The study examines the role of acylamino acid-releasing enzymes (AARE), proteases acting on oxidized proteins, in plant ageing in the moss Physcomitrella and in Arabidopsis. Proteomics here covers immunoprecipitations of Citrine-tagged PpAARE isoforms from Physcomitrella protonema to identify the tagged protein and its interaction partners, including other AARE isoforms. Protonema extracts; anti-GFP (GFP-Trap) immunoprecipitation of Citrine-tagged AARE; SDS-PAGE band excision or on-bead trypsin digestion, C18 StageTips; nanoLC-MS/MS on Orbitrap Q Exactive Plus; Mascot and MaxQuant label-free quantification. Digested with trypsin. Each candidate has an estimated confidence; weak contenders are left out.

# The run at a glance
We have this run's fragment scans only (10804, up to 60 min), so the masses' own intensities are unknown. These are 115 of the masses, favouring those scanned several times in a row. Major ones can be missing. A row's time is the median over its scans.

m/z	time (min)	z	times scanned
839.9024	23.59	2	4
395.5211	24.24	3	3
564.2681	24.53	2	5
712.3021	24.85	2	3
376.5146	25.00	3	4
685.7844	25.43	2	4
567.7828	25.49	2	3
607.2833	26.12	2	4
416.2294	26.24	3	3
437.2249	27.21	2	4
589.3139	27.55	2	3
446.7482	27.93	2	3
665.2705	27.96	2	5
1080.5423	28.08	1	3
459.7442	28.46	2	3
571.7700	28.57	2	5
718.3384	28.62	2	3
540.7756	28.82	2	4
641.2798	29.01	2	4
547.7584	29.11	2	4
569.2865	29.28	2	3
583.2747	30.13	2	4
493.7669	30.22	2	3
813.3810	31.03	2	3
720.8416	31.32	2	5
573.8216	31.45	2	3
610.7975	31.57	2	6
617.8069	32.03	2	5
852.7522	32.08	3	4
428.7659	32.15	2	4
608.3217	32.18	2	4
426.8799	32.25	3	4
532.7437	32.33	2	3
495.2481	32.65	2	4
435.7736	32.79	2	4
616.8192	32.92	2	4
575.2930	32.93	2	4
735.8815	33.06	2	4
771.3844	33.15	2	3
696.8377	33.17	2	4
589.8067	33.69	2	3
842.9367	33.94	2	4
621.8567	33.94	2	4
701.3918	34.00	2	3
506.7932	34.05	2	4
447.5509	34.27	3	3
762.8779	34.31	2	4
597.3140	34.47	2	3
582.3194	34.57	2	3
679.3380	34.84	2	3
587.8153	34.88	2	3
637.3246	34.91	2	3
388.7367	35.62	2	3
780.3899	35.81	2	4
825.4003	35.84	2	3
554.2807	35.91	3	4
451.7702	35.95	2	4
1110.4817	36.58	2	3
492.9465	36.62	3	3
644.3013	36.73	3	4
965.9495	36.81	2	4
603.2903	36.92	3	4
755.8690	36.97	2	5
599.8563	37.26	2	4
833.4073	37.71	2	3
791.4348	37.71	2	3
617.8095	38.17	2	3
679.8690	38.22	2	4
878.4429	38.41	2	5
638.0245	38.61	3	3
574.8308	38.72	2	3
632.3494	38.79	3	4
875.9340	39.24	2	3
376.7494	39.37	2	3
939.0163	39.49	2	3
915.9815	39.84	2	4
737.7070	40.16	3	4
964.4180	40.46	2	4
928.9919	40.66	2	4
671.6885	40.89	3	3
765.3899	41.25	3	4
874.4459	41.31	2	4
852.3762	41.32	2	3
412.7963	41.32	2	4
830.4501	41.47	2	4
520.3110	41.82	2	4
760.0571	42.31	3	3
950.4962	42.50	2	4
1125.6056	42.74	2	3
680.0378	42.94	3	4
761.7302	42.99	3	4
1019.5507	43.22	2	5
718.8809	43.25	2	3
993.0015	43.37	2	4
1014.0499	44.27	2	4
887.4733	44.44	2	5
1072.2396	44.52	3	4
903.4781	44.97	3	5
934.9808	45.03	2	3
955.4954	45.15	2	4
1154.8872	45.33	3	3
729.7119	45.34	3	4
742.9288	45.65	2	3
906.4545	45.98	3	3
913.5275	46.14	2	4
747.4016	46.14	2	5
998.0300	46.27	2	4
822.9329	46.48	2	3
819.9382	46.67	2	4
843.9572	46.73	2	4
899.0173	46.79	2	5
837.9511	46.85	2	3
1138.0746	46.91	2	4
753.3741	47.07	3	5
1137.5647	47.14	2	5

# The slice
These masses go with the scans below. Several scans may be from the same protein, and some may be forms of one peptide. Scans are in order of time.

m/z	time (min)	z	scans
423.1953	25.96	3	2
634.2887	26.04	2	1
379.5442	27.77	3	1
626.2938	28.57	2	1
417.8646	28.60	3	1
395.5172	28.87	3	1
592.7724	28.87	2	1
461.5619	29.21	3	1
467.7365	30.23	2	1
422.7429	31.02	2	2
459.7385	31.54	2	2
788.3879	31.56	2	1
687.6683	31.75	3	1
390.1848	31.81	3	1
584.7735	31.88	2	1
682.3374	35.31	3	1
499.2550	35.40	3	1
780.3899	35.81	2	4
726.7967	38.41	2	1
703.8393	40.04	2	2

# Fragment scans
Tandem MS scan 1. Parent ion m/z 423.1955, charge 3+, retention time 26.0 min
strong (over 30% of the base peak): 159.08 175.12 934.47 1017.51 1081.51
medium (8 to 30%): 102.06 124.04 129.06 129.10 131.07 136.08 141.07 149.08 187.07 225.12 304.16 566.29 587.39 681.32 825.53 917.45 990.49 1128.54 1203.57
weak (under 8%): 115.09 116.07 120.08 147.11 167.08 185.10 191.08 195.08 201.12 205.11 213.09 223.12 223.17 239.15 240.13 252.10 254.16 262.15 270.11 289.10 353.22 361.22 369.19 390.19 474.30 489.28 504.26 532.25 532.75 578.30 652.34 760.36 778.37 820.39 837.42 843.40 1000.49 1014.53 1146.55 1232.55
Plausible peptides: {"GEM[Oxidation]PRDVYER": 0.99}
Protein: Uncharacterized protein (LOC112282460, A9TM36, Physcomitrium patens)
Peaks accounted for: {"y(7)": 934.47, "y(8)-CH4SO": 1017.51, "y(8)": 1081.51, "y(1)": 175.12, "a(2)": 159.08, "b(2)": 187.07, "y(7)-NH3": 917.45, "Y immonium": 136.08, "E immonium": 102.06, "y(4)": 566.29, "y(5)": 681.32, "y(2)": 304.16, "y(6)-NH3": 820.39, "internal PR": 254.16, "internal PRDVYE": 760.36, "y(6)": 837.42, "y(9)-CH4SO": 1146.55, "b(3)-CH4SO": 270.11, "y(8)-NH3^2+": 532.75, "internal PRD": 369.19, "y(8)-H2O^2+": 532.25}

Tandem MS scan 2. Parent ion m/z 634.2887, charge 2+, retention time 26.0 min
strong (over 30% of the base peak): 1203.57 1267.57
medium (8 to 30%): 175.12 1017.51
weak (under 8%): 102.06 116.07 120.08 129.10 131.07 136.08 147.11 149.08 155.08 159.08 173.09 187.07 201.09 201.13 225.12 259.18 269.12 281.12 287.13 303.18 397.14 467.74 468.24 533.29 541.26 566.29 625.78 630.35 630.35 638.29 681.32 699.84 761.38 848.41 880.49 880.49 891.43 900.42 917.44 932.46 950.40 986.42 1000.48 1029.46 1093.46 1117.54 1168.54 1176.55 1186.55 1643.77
The same neutral mass as scan 1, in a different charge state and at about the same time. Shared peaks include that scan's b(2), y(1), y(4) and y(5).
Plausible peptides: {"GEM[Oxidation]PRDVYER": 0.90}
Protein: Uncharacterized protein (LOC112282460, A9TM36, Physcomitrium patens)
Peaks accounted for: {"precursor": 1267.57, "y(8)-CH4SO": 1017.51, "y(1)": 175.12, "y(7)-NH3": 917.44, "b(9)-CH4SO": 1029.46, "y(4)": 566.29, "a(2)": 159.08, "b(2)": 187.07, "b(6)-CH4SO": 638.29, "Y immonium": 136.08, "E immonium": 102.06, "b(8)-CH4SO": 900.42, "precursor-NH3^2+": 625.78, "y(8)^2+": 541.26, "y(5)": 681.32, "y(2)-NH3": 287.13, "b(9)": 1093.46, "y(7)^2+": 467.74}

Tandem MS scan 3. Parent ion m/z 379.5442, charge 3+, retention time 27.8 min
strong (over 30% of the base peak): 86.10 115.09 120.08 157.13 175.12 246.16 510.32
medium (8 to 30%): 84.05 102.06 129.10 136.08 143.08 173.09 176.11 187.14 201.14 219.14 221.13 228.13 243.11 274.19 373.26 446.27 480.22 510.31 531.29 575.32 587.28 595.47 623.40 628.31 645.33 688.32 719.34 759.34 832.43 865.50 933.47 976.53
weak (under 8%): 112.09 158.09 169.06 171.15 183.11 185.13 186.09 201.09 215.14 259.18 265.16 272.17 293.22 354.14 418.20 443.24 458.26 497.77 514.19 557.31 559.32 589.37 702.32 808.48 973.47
Plausible peptides: {"AAEGGQLHVVR": 0.99}
Protein: Uncharacterized protein (LOC112282460, A9TM36, Physcomitrium patens)
Peaks accounted for: {"L/I immonium": 86.10, "y(1)": 175.12, "a(2)": 115.09, "y(4)": 510.32, "y(5)": 623.40, "y(8)": 865.50, "y(3)": 373.26, "b(2)": 143.08, "internal GGQ": 243.11, "y(9)-H2O": 976.53, "E-H2O immonium": 84.05, "y(2)": 274.19, "E immonium": 102.06, "y(7)": 808.48, "y(1)-NH3": 158.09, "R-NH3 immonium": 112.09, "y(9)^2+": 497.77}

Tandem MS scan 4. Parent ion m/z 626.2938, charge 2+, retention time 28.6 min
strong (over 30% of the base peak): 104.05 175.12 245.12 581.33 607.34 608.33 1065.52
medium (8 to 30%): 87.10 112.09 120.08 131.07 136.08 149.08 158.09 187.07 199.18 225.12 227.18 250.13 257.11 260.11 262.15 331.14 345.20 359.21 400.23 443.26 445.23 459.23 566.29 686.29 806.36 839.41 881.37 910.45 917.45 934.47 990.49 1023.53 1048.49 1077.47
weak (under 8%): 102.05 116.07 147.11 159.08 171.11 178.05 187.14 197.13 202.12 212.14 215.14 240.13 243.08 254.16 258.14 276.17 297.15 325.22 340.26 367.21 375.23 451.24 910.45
Against scan 2, this peptide measures about 15.99 Da lighter. Recurring here: scan 2's b(2), y(1) and y(4). Shifted by that mass: scan 2's b(9) to 1077.47.
Plausible peptides: {"GEMPRDVYER": 0.90}
Protein: Uncharacterized protein (LOC112282460, A9TM36, Physcomitrium patens)
Peaks accounted for: {"y(1)": 175.12, "y(8)": 1065.52, "M immonium": 104.05, "y(1)-NH3": 158.09, "y(7)-NH3": 917.45, "R-NH3 immonium": 112.09, "y(7)-NH3^2+": 459.23, "b(6)": 686.29, "b(2)": 187.07, "y(4)": 566.29, "Y immonium": 136.08, "y(7)": 934.47, "y(8)-NH3": 1048.49, "b(9)": 1077.47, "a(2)": 159.08, "E immonium": 102.05}

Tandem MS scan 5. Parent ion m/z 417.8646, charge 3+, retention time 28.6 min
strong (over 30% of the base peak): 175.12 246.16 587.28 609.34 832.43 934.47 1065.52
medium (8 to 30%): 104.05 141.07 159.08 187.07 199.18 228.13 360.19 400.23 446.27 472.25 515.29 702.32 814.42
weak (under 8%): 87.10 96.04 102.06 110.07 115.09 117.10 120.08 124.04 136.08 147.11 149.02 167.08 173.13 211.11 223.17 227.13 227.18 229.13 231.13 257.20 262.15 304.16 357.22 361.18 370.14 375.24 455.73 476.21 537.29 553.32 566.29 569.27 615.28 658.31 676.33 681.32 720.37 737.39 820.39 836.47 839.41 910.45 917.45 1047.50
The same neutral mass as scan 4, in a different charge state and at about the same time. Recurring here: that scan's b(2), y(1), y(4), y(7) and y(8).
Plausible peptides: {"GEMPRDVYER": 0.98}
Protein: Uncharacterized protein (LOC112282460, A9TM36, Physcomitrium patens)
Peaks accounted for: {"y(8)": 1065.52, "y(7)": 934.47, "y(1)": 175.12, "a(2)": 159.08, "M immonium": 104.05, "b(2)": 187.07, "y(5)": 681.32, "y(7)-NH3": 917.45, "Y immonium": 136.08, "E immonium": 102.06, "y(2)": 304.16, "y(4)": 566.29, "y(6)-NH3": 820.39, "y(8)-H2O": 1047.50}
Probably mixed in: ILLASSQHPQR, charge 3, m/z 417.24; its peaks: b(2) 227.18, y(3) 400.23, y(4) 537.29, y(7) 839.41, y(8) 910.45

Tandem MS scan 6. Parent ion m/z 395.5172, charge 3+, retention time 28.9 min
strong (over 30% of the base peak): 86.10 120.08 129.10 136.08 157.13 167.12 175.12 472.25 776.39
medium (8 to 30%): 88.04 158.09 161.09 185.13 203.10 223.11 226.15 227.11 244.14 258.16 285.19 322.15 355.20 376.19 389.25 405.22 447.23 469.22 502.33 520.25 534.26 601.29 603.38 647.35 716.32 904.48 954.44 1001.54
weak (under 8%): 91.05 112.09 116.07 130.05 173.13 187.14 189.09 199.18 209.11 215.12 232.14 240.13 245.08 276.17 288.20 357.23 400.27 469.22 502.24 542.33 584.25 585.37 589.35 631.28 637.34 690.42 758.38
Plausible peptides: {"SRIDEDFM[Oxidation]R": 0.99}
Protein: Uncharacterized protein (LOC112282460, A9TM36, Physcomitrium patens)
Peaks accounted for: {"L/I immonium": 86.10, "F immonium": 120.08, "b(4)": 472.25, "y(1)": 175.12, "b(2)-NH3": 227.11, "y(3)-CH4SO": 405.22, "b(2)": 244.14, "y(2)-CH4SO": 258.16, "y(3)": 469.22, "y(2)": 322.15, "b(6)": 716.32, "y(4)-CH4SO": 520.25, "b(5)": 601.29, "D immonium": 88.04, "y(1)-NH3": 158.09, "b(3)": 357.23, "y(4)": 584.25, "R-NH3 immonium": 112.09}
Probably mixed in: AIPKELSAGSGR, charge 3, m/z 395.89; its peaks: b(2) 185.13, y(2) 232.14, y(4) 376.19, y(5) 447.23, y(6) 534.26, y(7) 647.35, y(8) 776.39, y(9) 904.48, y(10) 1001.54

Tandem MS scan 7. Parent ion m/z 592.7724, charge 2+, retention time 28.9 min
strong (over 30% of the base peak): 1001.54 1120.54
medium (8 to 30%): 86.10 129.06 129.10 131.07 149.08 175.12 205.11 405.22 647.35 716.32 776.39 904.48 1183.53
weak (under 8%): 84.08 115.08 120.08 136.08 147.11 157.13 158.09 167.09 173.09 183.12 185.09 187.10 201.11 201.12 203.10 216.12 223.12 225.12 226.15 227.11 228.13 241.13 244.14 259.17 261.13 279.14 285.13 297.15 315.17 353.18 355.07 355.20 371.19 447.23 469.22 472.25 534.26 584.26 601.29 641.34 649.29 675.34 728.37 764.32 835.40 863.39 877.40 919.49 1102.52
The same neutral mass as scan 6, at another charge and at about the same time. Shared peaks include scan 6's b(2), b(4), b(5), b(6), y(1) and y(3).
Plausible peptides: {"SRIDEDFM[Oxidation]R": 0.90}
Protein: Uncharacterized protein (LOC112282460, A9TM36, Physcomitrium patens)
Peaks accounted for: {"b(6)": 716.32, "y(1)": 175.12, "y(3)-CH4SO": 405.22, "L/I immonium": 86.10, "b(2)-NH3": 227.11, "b(4)": 472.25, "a(7)": 835.40, "F immonium": 120.08, "y(5)-CH4SO": 649.29, "y(1)-NH3": 158.09, "y(7)-CH4SO": 877.40, "b(7)": 863.39, "y(3)": 469.22, "b(2)": 244.14, "y(6)-CH4SO": 764.32, "b(5)": 601.29, "precursor-NH3^2+": 584.26}
Probably mixed in: AIPKELSAGSGR, charge 2, m/z 593.33; its peaks: y(5) 447.23, y(6) 534.26, y(7) 647.35, y(8) 776.39, y(9) 904.48, y(10) 1001.54

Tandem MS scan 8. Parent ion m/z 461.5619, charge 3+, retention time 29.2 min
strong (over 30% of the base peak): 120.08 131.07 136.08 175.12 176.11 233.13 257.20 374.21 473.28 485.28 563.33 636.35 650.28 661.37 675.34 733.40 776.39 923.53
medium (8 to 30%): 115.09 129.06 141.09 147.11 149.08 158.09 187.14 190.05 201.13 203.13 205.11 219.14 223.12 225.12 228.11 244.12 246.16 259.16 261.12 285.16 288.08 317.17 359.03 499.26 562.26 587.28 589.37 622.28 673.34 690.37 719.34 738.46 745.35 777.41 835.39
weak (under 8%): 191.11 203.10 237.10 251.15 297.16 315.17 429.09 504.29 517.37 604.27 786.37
Plausible peptides: {"AKDDGYPYVQAR": 0.99}
Protein: Uncharacterized protein (LOC112282460, A9TM36, Physcomitrium patens)
Peaks accounted for: {"y(4)": 473.28, "y(5)": 636.35, "Y immonium": 136.08, "y(6)": 733.40, "y(1)": 175.12, "y(3)": 374.21, "b(6)": 650.28, "b(3)-H2O^2+": 149.08, "a(6)": 622.28, "y(2)": 246.16, "y(1)-NH3": 158.09, "internal DDG": 288.08, "b(3)-H2O": 297.16, "b(3)": 315.17}

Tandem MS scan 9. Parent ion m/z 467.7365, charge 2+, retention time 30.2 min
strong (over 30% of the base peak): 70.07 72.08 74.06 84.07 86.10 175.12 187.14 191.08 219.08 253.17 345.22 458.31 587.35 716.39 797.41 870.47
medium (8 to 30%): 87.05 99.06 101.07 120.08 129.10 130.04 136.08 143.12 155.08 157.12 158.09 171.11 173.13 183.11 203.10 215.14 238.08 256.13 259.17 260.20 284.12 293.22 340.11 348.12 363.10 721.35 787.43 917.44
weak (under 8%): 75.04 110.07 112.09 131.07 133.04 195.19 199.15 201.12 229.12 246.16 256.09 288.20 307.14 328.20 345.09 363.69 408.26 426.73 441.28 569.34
Plausible peptides: {"M[Oxidation]AEELGLR": 0.99}
Protein: Uncharacterized protein (LOC112282460, A9TM36, Physcomitrium patens)
Peaks accounted for: {"L/I immonium": 86.10, "a(2)": 191.08, "y(3)": 345.22, "y(1)": 175.12, "y(5)": 587.35, "b(2)": 219.08, "y(4)": 458.31, "y(6)": 716.39, "b(2)-CH4SO": 155.08, "b(3)-CH4SO": 284.12, "y(7)": 787.43, "y(1)-NH3": 158.09, "b(3)": 348.12, "y(5)-H2O": 569.34, "y(3)-NH3": 328.20, "y(2)": 288.20, "R-NH3 immonium": 112.09, "y(4)-NH3": 441.28}

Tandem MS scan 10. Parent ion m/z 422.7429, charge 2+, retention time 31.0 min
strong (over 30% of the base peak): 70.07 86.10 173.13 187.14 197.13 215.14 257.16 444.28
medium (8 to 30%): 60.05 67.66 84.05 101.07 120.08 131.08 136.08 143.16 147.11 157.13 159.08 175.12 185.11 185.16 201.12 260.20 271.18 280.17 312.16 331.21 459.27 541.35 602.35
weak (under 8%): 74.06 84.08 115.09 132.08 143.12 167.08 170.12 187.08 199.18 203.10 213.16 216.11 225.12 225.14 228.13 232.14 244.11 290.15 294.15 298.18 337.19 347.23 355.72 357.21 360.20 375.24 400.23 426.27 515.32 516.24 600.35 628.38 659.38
Plausible peptides: {"EISAPSLK": 0.95}
Protein: Uncharacterized protein (LOC112282460, A9TM36, Physcomitrium patens)
Peaks accounted for: {"L/I immonium": 86.10, "a(2)": 215.14, "y(4)": 444.28, "P immonium": 70.07, "y(6)": 602.35, "E-H2O immonium": 84.05, "y(2)": 260.20, "b(3)-H2O": 312.16, "y(1)": 147.11, "internal PSL-H2O": 280.17, "b(2)-H2O": 225.12, "K-NH3 immonium": 84.08, "internal PSL": 298.18, "y(3)": 347.23, "y(5)": 515.32, "y(4)-H2O": 426.27}

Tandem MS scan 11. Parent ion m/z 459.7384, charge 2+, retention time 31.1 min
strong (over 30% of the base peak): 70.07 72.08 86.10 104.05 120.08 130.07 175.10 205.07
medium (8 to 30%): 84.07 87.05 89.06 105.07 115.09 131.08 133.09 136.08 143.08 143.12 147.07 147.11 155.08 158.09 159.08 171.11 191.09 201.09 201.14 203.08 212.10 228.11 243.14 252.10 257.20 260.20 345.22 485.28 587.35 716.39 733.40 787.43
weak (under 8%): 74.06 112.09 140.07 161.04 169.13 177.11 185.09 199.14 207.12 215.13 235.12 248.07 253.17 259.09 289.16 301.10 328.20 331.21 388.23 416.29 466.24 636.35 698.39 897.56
Compared with scan 9, this peptide measures about 16.00 Da lighter. Recurring here: that scan's y(3), y(5), y(6) and y(7). Moved by the same mass: that scan's b(2) to 203.08.
Plausible peptides: {"MAEELGLR": 0.99}
Protein: Uncharacterized protein (LOC112282460, A9TM36, Physcomitrium patens)
Peaks accounted for: {"L/I immonium": 86.10, "M immonium": 104.05, "b(2)": 203.08, "y(6)": 716.39, "y(3)": 345.22, "y(5)": 587.35, "y(7)": 787.43, "y(3)-NH3": 328.20, "y(6)-H2O": 698.39}

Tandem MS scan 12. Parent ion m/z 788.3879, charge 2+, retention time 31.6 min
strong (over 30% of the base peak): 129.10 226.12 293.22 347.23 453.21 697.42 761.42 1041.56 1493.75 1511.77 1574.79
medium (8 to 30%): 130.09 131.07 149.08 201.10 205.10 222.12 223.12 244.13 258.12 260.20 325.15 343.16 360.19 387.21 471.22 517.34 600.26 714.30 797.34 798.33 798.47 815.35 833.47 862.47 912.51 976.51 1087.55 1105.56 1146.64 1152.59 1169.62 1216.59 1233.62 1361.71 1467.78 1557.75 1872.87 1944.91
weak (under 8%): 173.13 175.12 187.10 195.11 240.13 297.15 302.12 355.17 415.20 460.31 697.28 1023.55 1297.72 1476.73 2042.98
Plausible peptides: {"[Acetyl]-GDKQENTPM[Oxidation]GISLK": 0.99}
Protein: Uncharacterized protein (LOC112282460, A9TM36, Physcomitrium patens)
Peaks accounted for: {"y(1)-H2O": 129.10, "y(3)": 347.23, "y(7)-CH4SO": 697.42, "y(7)": 761.42, "y(10)-CH4SO": 1041.56, "b(4)-H2O": 453.21, "y(10)": 1105.56, "y(9)-CH4SO": 912.51, "y(9)": 976.51, "b(4)": 471.22, "b(5)": 600.26, "y(5)": 517.34, "y(11)-CH4SO": 1169.62, "b(3)-H2O": 325.15, "y(1)-NH3": 130.09, "y(11)": 1233.62, "b(7)-NH3": 798.33, "y(8)": 862.47, "b(3)": 343.16, "y(8)-CH4SO": 798.47, "y(11)-NH3": 1216.59, "y(2)": 260.20, "b(7)": 815.35, "b(7)-H2O": 797.34, "y(10)-H2O": 1087.55, "y(12)": 1361.71, "b(6)": 714.30, "y(13)": 1476.73, "y(12)-CH4SO": 1297.72, "internal PM[Oxidation]G": 302.12, "internal PM[Oxidation]GI": 415.20, "y(4)": 460.31, "b(6)-NH3": 697.28}

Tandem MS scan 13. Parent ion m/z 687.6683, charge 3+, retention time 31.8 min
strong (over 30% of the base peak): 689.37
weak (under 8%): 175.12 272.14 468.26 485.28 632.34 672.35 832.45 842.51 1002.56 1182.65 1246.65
Compared with scan 12, this peptide measures about 485.22 Da heavier. Shifted by that mass: scan 12's y(3) to 832.45 (y(7) here), y(5) to 1002.56 (y(9) here), y(7) to 1246.65 (y(11) here).
Plausible peptides: {"[Acetyl]-GDKQENTPM[Oxidation]GISLKEAER": 0.90}
Protein: Uncharacterized protein (LOC112282460, A9TM36, Physcomitrium patens)
Peaks accounted for: {"y(7)": 832.45, "y(1)": 175.12, "y(11)-CH4SO": 1182.65, "y(9)": 1002.56, "y(11)": 1246.65, "y(5)": 632.34}

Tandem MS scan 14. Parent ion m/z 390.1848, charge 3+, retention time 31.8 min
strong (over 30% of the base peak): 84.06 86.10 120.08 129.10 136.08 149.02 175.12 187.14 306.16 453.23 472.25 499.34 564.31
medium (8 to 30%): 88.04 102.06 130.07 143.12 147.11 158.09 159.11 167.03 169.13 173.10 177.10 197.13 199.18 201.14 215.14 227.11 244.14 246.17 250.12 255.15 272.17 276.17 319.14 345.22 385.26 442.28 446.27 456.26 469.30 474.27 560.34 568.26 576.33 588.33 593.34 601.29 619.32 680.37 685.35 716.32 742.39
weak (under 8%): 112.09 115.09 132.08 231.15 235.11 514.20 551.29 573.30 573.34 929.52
Compared with scan 6, the neutral mass is about 16.00 Da lighter. Recurring here: that scan's b(2), b(4), b(5), b(6) and y(1). Moved by the same mass: that scan's y(2) to 306.16, y(3) to 453.23, y(4) to 568.26.
Plausible peptides: {"SRIDEDFMR": 0.99}
Protein: Uncharacterized protein (LOC112282460, A9TM36, Physcomitrium patens)
Peaks accounted for: {"F immonium": 120.08, "L/I immonium": 86.10, "y(1)": 175.12, "y(2)": 306.16, "b(4)": 472.25, "y(3)": 453.23, "E immonium": 102.06, "b(2)": 244.14, "D immonium": 88.04, "y(4)": 568.26, "b(6)": 716.32, "b(5)": 601.29, "y(1)-NH3": 158.09, "a(5)": 573.30, "R-NH3 immonium": 112.09}
Probably mixed in: VSFTVAR, charge 2, m/z 390.22; its peaks: y(3) 345.22, y(4) 446.27, y(5) 593.34, y(6) 680.37

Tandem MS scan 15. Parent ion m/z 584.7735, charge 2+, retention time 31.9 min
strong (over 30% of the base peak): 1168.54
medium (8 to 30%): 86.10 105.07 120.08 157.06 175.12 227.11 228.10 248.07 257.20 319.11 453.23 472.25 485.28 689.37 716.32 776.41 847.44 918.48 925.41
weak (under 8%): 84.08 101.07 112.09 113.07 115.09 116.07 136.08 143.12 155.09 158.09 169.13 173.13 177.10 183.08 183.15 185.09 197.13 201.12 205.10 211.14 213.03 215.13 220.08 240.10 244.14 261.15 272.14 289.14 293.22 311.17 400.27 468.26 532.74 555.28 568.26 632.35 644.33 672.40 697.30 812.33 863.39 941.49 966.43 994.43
Same neutral mass as scan 14, at another charge and at about the same time. The peaks in common include scan 14's b(2), b(4), b(6), y(1), y(3) and y(4).
Plausible peptides: {"SRIDEDFMR": 0.99}
Protein: Uncharacterized protein (LOC112282460, A9TM36, Physcomitrium patens)
Peaks accounted for: {"precursor": 1168.54, "y(1)": 175.12, "b(6)": 716.32, "y(3)": 453.23, "b(2)-NH3": 227.11, "F immonium": 120.08, "L/I immonium": 86.10, "y(7)": 925.41, "b(4)": 472.25, "b(7)": 863.39, "y(6)": 812.33, "y(5)": 697.30, "y(1)-NH3": 158.09, "b(2)": 244.14, "R-NH3 immonium": 112.09, "y(4)": 568.26, "a(8)": 966.43, "y(8)-NH3^2+": 532.74, "b(8)": 994.43}

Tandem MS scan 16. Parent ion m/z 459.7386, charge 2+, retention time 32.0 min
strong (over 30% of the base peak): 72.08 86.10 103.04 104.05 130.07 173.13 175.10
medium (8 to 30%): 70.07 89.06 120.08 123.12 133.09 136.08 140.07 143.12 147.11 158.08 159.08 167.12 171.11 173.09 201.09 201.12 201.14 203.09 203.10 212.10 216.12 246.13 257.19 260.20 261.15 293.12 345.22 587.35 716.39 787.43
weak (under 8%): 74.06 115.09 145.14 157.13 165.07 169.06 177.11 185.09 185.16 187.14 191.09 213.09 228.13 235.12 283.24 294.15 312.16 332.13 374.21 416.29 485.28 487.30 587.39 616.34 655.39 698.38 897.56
The same precursor as scan 11. Shared peaks include that scan's b(2), y(3), y(5), y(6) and y(7).
Plausible peptides: {"MAEELGLR": 0.98}
Protein: Uncharacterized protein (LOC112282460, A9TM36, Physcomitrium patens)
Peaks accounted for: {"L/I immonium": 86.10, "M immonium": 104.05, "y(6)": 716.39, "b(2)": 203.09, "y(3)": 345.22, "y(5)": 587.35, "y(7)": 787.43, "b(3)": 332.13, "y(6)-H2O": 698.38}

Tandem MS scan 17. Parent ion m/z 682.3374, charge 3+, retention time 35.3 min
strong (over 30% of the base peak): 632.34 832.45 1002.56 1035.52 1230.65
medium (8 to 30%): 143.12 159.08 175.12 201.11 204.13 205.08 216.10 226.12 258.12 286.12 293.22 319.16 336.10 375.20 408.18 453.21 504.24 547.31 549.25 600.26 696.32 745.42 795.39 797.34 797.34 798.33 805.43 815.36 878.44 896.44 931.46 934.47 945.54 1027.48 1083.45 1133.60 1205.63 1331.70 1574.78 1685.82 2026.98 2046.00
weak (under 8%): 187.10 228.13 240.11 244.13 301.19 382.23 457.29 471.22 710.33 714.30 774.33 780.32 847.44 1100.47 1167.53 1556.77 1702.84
Relative to scan 13, this peptide measures about 15.99 Da lighter. The peaks in common include scan 13's y(1), y(5), y(7) and y(9). Moved by the same mass: scan 13's y(11) to 1230.65.
Plausible peptides: {"[Acetyl]-GDKQENTPMGISLKEAER": 0.99}
Protein: Uncharacterized protein (LOC112282460, A9TM36, Physcomitrium patens)
Peaks accounted for: {"y(7)": 832.45, "y(11)": 1230.65, "y(9)": 1002.56, "y(5)": 632.34, "y(10)": 1133.60, "y(1)": 175.12, "y(6)": 745.42, "y(4)": 504.24, "y(8)": 945.54, "y(15)-NH3": 1685.82, "b(7)": 815.36, "y(3)": 375.20, "y(14)": 1574.78, "internal PMG": 286.12, "b(7)-NH3": 798.33, "b(7)-H2O": 797.34, "b(7)^2+": 408.18, "b(4)-H2O": 453.21, "y(12)": 1331.70, "b(5)": 600.26, "b(10)-NH3": 1083.45, "b(6)": 714.30, "y(15)": 1702.84, "b(10)": 1100.47, "b(4)": 471.22, "internal DK": 244.13, "y(14)-H2O": 1556.77}
Probably mixed in: SAGITEDEISTLK, charge 2, m/z 682.35; its peaks: b(2) 159.08, b(3) 216.10, y(7) 805.43, y(8) 934.47, y(9) 1035.52, y(11) 1205.63

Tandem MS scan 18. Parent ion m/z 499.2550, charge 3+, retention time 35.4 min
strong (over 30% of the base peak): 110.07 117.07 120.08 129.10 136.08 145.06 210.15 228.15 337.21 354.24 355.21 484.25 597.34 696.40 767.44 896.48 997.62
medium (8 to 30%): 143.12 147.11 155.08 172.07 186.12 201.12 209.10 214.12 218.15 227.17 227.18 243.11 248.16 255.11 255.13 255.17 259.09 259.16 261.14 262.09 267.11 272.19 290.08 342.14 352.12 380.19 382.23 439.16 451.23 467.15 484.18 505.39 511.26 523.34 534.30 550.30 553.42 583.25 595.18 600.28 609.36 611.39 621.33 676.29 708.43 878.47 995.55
Plausible peptides: {"SGNGANVEAVLEHAK": 0.99}
Protein: Uncharacterized protein (LOC112282460, A9TM36, Physcomitrium patens)
Peaks accounted for: {"y(7)": 767.44, "y(5)": 597.34, "y(8)": 896.48, "y(3)": 355.21, "y(1)-H2O": 129.10, "y(6)": 696.40, "y(4)": 484.25, "b(2)": 145.06, "H immonium": 110.07, "a(2)": 117.07, "internal NV-CO": 186.12, "internal NGA": 243.11, "internal HA": 209.10, "y(8)-H2O": 878.47, "y(1)": 147.11, "internal NV": 214.12, "internal LEH": 380.19, "y(2)": 218.15, "internal GN": 172.07, "internal EH": 267.11, "b(6)-NH3": 484.18, "y(2)-NH3": 201.12, "y(9)": 995.55, "b(7)-NH3": 583.25, "b(7)": 600.28, "internal LEHA": 451.23}

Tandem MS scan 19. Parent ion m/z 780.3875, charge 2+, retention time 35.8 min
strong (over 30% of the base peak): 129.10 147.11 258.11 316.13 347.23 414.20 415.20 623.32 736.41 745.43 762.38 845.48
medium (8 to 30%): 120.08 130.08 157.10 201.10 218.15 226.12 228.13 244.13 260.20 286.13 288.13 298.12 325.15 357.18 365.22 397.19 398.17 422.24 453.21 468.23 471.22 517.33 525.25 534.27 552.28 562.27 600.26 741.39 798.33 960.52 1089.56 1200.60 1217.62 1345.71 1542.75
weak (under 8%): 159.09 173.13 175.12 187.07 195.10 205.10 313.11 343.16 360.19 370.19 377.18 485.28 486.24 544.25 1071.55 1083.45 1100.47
Relative to scan 12, this peptide measures about 16.00 Da lighter. Recurring here: scan 12's b(3), b(4), b(5), y(2), y(3) and y(5). Shifted by that mass: that scan's y(7) to 745.43, y(9) to 960.52, y(10) to 1089.56, y(11) to 1217.62, y(12) to 1345.71.
Plausible peptides: {"[Acetyl]-GDKQENTPMGISLK": 0.99}
Protein: Uncharacterized protein (LOC112282460, A9TM36, Physcomitrium patens)
Peaks accounted for: {"y(1)-H2O": 129.10, "y(7)": 745.43, "y(3)": 347.23, "y(1)": 147.11, "y(10)": 1089.56, "b(4)-H2O": 453.21, "y(9)": 960.52, "y(5)": 517.33, "y(11)": 1217.62, "y(11)-NH3": 1200.60, "b(4)": 471.22, "y(12)": 1345.71, "b(7)-NH3": 798.33, "b(3)-H2O": 325.15, "y(2)": 260.20, "b(5)": 600.26, "b(3)": 343.16, "b(10)-NH3": 1083.45, "b(10)": 1100.47, "y(10)-H2O": 1071.55, "internal PMGIS": 486.24}

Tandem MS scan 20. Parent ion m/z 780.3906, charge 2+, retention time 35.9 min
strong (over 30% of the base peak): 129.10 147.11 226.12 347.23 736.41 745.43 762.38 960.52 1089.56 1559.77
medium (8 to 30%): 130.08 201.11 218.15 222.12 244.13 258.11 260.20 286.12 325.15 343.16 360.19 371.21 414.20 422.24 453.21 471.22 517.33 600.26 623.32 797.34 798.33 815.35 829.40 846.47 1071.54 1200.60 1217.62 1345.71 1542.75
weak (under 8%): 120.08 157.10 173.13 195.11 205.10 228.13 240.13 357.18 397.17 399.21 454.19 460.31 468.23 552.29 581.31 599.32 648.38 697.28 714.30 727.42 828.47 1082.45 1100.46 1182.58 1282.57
Same precursor as scan 19 and at about the same time. Shared peaks include that scan's y(2), y(3), y(5), y(7), y(9), y(10), y(11) and y(12).
Plausible peptides: {"[Acetyl]-GDKQENTPMGISLK": 0.99}
Protein: Uncharacterized protein (LOC112282460, A9TM36, Physcomitrium patens)
Peaks accounted for: {"y(1)-H2O": 129.10, "y(7)": 745.43, "y(3)": 347.23, "precursor": 1559.77, "y(10)": 1089.56, "y(9)": 960.52, "y(1)": 147.11, "y(11)-NH3": 1200.60, "y(8)": 846.47, "y(5)": 517.33, "y(11)": 1217.62, "b(4)-H2O": 453.21, "b(5)": 600.26, "b(7)-H2O": 797.34, "b(4)": 471.22, "internal DK": 244.13, "b(3)-H2O": 325.15, "internal QE": 258.11, "y(1)-NH3": 130.08, "b(3)": 343.16, "y(12)": 1345.71, "y(2)": 260.20, "y(10)-H2O": 1071.54, "internal PMG": 286.12, "b(7)-NH3": 798.33, "b(7)": 815.35, "y(4)": 460.31, "b(6)": 714.30, "y(6)": 648.38, "internal PMGI": 399.21, "b(10)-H2O": 1082.45, "internal PMGISL": 599.32, "b(12)-H2O": 1282.57, "b(10)": 1100.46, "y(7)-H2O": 727.42, "b(6)-NH3": 697.28, "y(8)-H2O": 828.47}

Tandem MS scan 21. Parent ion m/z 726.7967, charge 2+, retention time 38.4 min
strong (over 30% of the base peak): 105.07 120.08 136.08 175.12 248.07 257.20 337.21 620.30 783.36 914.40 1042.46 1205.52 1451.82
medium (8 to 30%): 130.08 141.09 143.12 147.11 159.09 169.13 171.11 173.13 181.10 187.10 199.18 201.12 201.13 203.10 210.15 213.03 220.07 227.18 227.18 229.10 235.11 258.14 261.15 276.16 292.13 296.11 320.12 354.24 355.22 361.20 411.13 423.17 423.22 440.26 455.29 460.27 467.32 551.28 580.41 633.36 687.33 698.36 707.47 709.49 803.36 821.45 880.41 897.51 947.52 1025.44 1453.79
Plausible peptides: {"SC[Carbamidomethyl]YQMYC[Carbamidomethyl]VWR": 0.99}
Protein: Uncharacterized protein (LOC112282460, A9TM36, Physcomitrium patens)
Peaks accounted for: {"Y immonium": 136.08, "y(6)": 914.40, "y(8)": 1205.52, "b(2)": 248.07, "y(5)": 783.36, "y(7)": 1042.46, "y(1)": 175.12, "y(4)": 620.30, "y(7)-NH3": 1025.44, "y(2)": 361.20, "internal YQ": 292.13, "W immonium": 159.09, "a(2)": 220.07, "y(3)": 460.27, "b(3)": 411.13, "internal YQM": 423.17}

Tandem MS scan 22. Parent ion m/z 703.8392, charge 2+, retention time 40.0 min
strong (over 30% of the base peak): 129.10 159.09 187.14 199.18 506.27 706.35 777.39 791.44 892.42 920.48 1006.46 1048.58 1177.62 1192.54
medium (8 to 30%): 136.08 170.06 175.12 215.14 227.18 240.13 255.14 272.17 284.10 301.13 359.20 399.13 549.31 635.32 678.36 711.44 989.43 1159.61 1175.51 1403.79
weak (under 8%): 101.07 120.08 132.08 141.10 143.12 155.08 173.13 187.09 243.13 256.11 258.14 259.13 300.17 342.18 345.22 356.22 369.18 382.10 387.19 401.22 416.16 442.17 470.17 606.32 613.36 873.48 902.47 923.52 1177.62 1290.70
Plausible peptides: {"TLWNDAAEFSPR": 0.99}
Protein: Uncharacterized protein (LOC112282460, A9TM36, Physcomitrium patens)
Peaks accounted for: {"W immonium": 159.09, "y(9)": 1006.46, "a(2)": 187.14, "y(7)": 777.39, "y(8)": 892.42, "y(10)": 1192.54, "y(6)": 706.35, "y(4)": 506.27, "y(5)": 635.32, "y(1)": 175.12, "b(2)": 215.14, "y(2)": 272.17, "y(3)": 359.20, "y(10)-NH3": 1175.51, "y(2)-NH3": 255.14, "y(9)-NH3": 989.43, "internal WND": 416.16, "F immonium": 120.08, "b(3)": 401.22, "y(3)-NH3": 342.18, "internal LW": 300.17}

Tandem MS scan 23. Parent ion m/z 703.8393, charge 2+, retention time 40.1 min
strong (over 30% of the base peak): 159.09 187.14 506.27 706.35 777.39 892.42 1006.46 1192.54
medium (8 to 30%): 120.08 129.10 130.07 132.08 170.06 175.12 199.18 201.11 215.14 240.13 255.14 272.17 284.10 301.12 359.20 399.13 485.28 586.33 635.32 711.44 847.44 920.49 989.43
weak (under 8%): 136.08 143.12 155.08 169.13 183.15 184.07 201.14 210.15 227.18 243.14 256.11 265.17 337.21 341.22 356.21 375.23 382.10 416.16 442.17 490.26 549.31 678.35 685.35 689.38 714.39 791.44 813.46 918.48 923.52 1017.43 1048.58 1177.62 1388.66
Same precursor as scan 22 and at about the same time. Shared peaks include that scan's y(3), y(4), y(5), y(6), y(7), y(8), y(9) and y(10).
Plausible peptides: {"TLWNDAAEFSPR": 0.99}
Protein: Uncharacterized protein (LOC112282460, A9TM36, Physcomitrium patens)
Peaks accounted for: {"W immonium": 159.09, "a(2)": 187.14, "y(9)": 1006.46, "y(7)": 777.39, "y(8)": 892.42, "y(6)": 706.35, "y(10)": 1192.54, "y(4)": 506.27, "y(5)": 635.32, "b(2)": 215.14, "y(1)": 175.12, "y(3)": 359.20, "y(2)": 272.17, "y(2)-NH3": 255.14, "F immonium": 120.08, "y(9)-NH3": 989.43, "internal WND": 416.16}

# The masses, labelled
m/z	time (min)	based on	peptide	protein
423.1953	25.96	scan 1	GEM[Oxidation]PRDVYER	Uncharacterized protein (A9TM36)
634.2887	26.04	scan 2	GEM[Oxidation]PRDVYER	Uncharacterized protein (A9TM36)
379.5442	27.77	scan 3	AAEGGQLHVVR	Uncharacterized protein (A9TM36)
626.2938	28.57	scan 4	GEMPRDVYER	Uncharacterized protein (A9TM36)
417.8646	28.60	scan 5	GEMPRDVYER	Uncharacterized protein (A9TM36)
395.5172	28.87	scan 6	SRIDEDFM[Oxidation]R	Uncharacterized protein (A9TM36)
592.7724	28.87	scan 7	SRIDEDFM[Oxidation]R	Uncharacterized protein (A9TM36)
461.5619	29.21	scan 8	AKDDGYPYVQAR	Uncharacterized protein (A9TM36)
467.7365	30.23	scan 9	M[Oxidation]AEELGLR	Uncharacterized protein (A9TM36)
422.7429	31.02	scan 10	EISAPSLK	Uncharacterized protein (A9TM36)
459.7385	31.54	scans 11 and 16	MAEELGLR	Uncharacterized protein (A9TM36)
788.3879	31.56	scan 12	[Acetyl]-GDKQENTPM[Oxidation]GISLK	Uncharacterized protein (A9TM36)
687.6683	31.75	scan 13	[Acetyl]-GDKQENTPM[Oxidation]GISLKEAER	Uncharacterized protein (A9TM36)
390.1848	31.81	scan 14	SRIDEDFMR	Uncharacterized protein (A9TM36)
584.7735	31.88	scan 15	SRIDEDFMR	Uncharacterized protein (A9TM36)
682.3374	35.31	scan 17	[Acetyl]-GDKQENTPMGISLKEAER	Uncharacterized protein (A9TM36)
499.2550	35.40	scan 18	SGNGANVEAVLEHAK	Uncharacterized protein (A9TM36)
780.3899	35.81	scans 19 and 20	[Acetyl]-GDKQENTPMGISLK	Uncharacterized protein (A9TM36)
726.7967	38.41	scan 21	SC[Carbamidomethyl]YQMYC[Carbamidomethyl]VWR	Uncharacterized protein (A9TM36)
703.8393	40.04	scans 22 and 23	TLWNDAAEFSPR	Uncharacterized protein (A9TM36)

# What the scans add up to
- Scans 1, 2, 3, 4, 5, 6, 7, 8, 9, 10, 11, 12, 13, 14, 15, 16, 17, 18, 19, 20, 21, 22 and 23: 11 peptides of Uncharacterized protein (LOC112282460, A9TM36, Physcomitrium patens). These scans cover residues 2-19, 24-38, 40-69, 74-81, 96-106, 164-175, 221-230 and 281-289 of its 630 residues.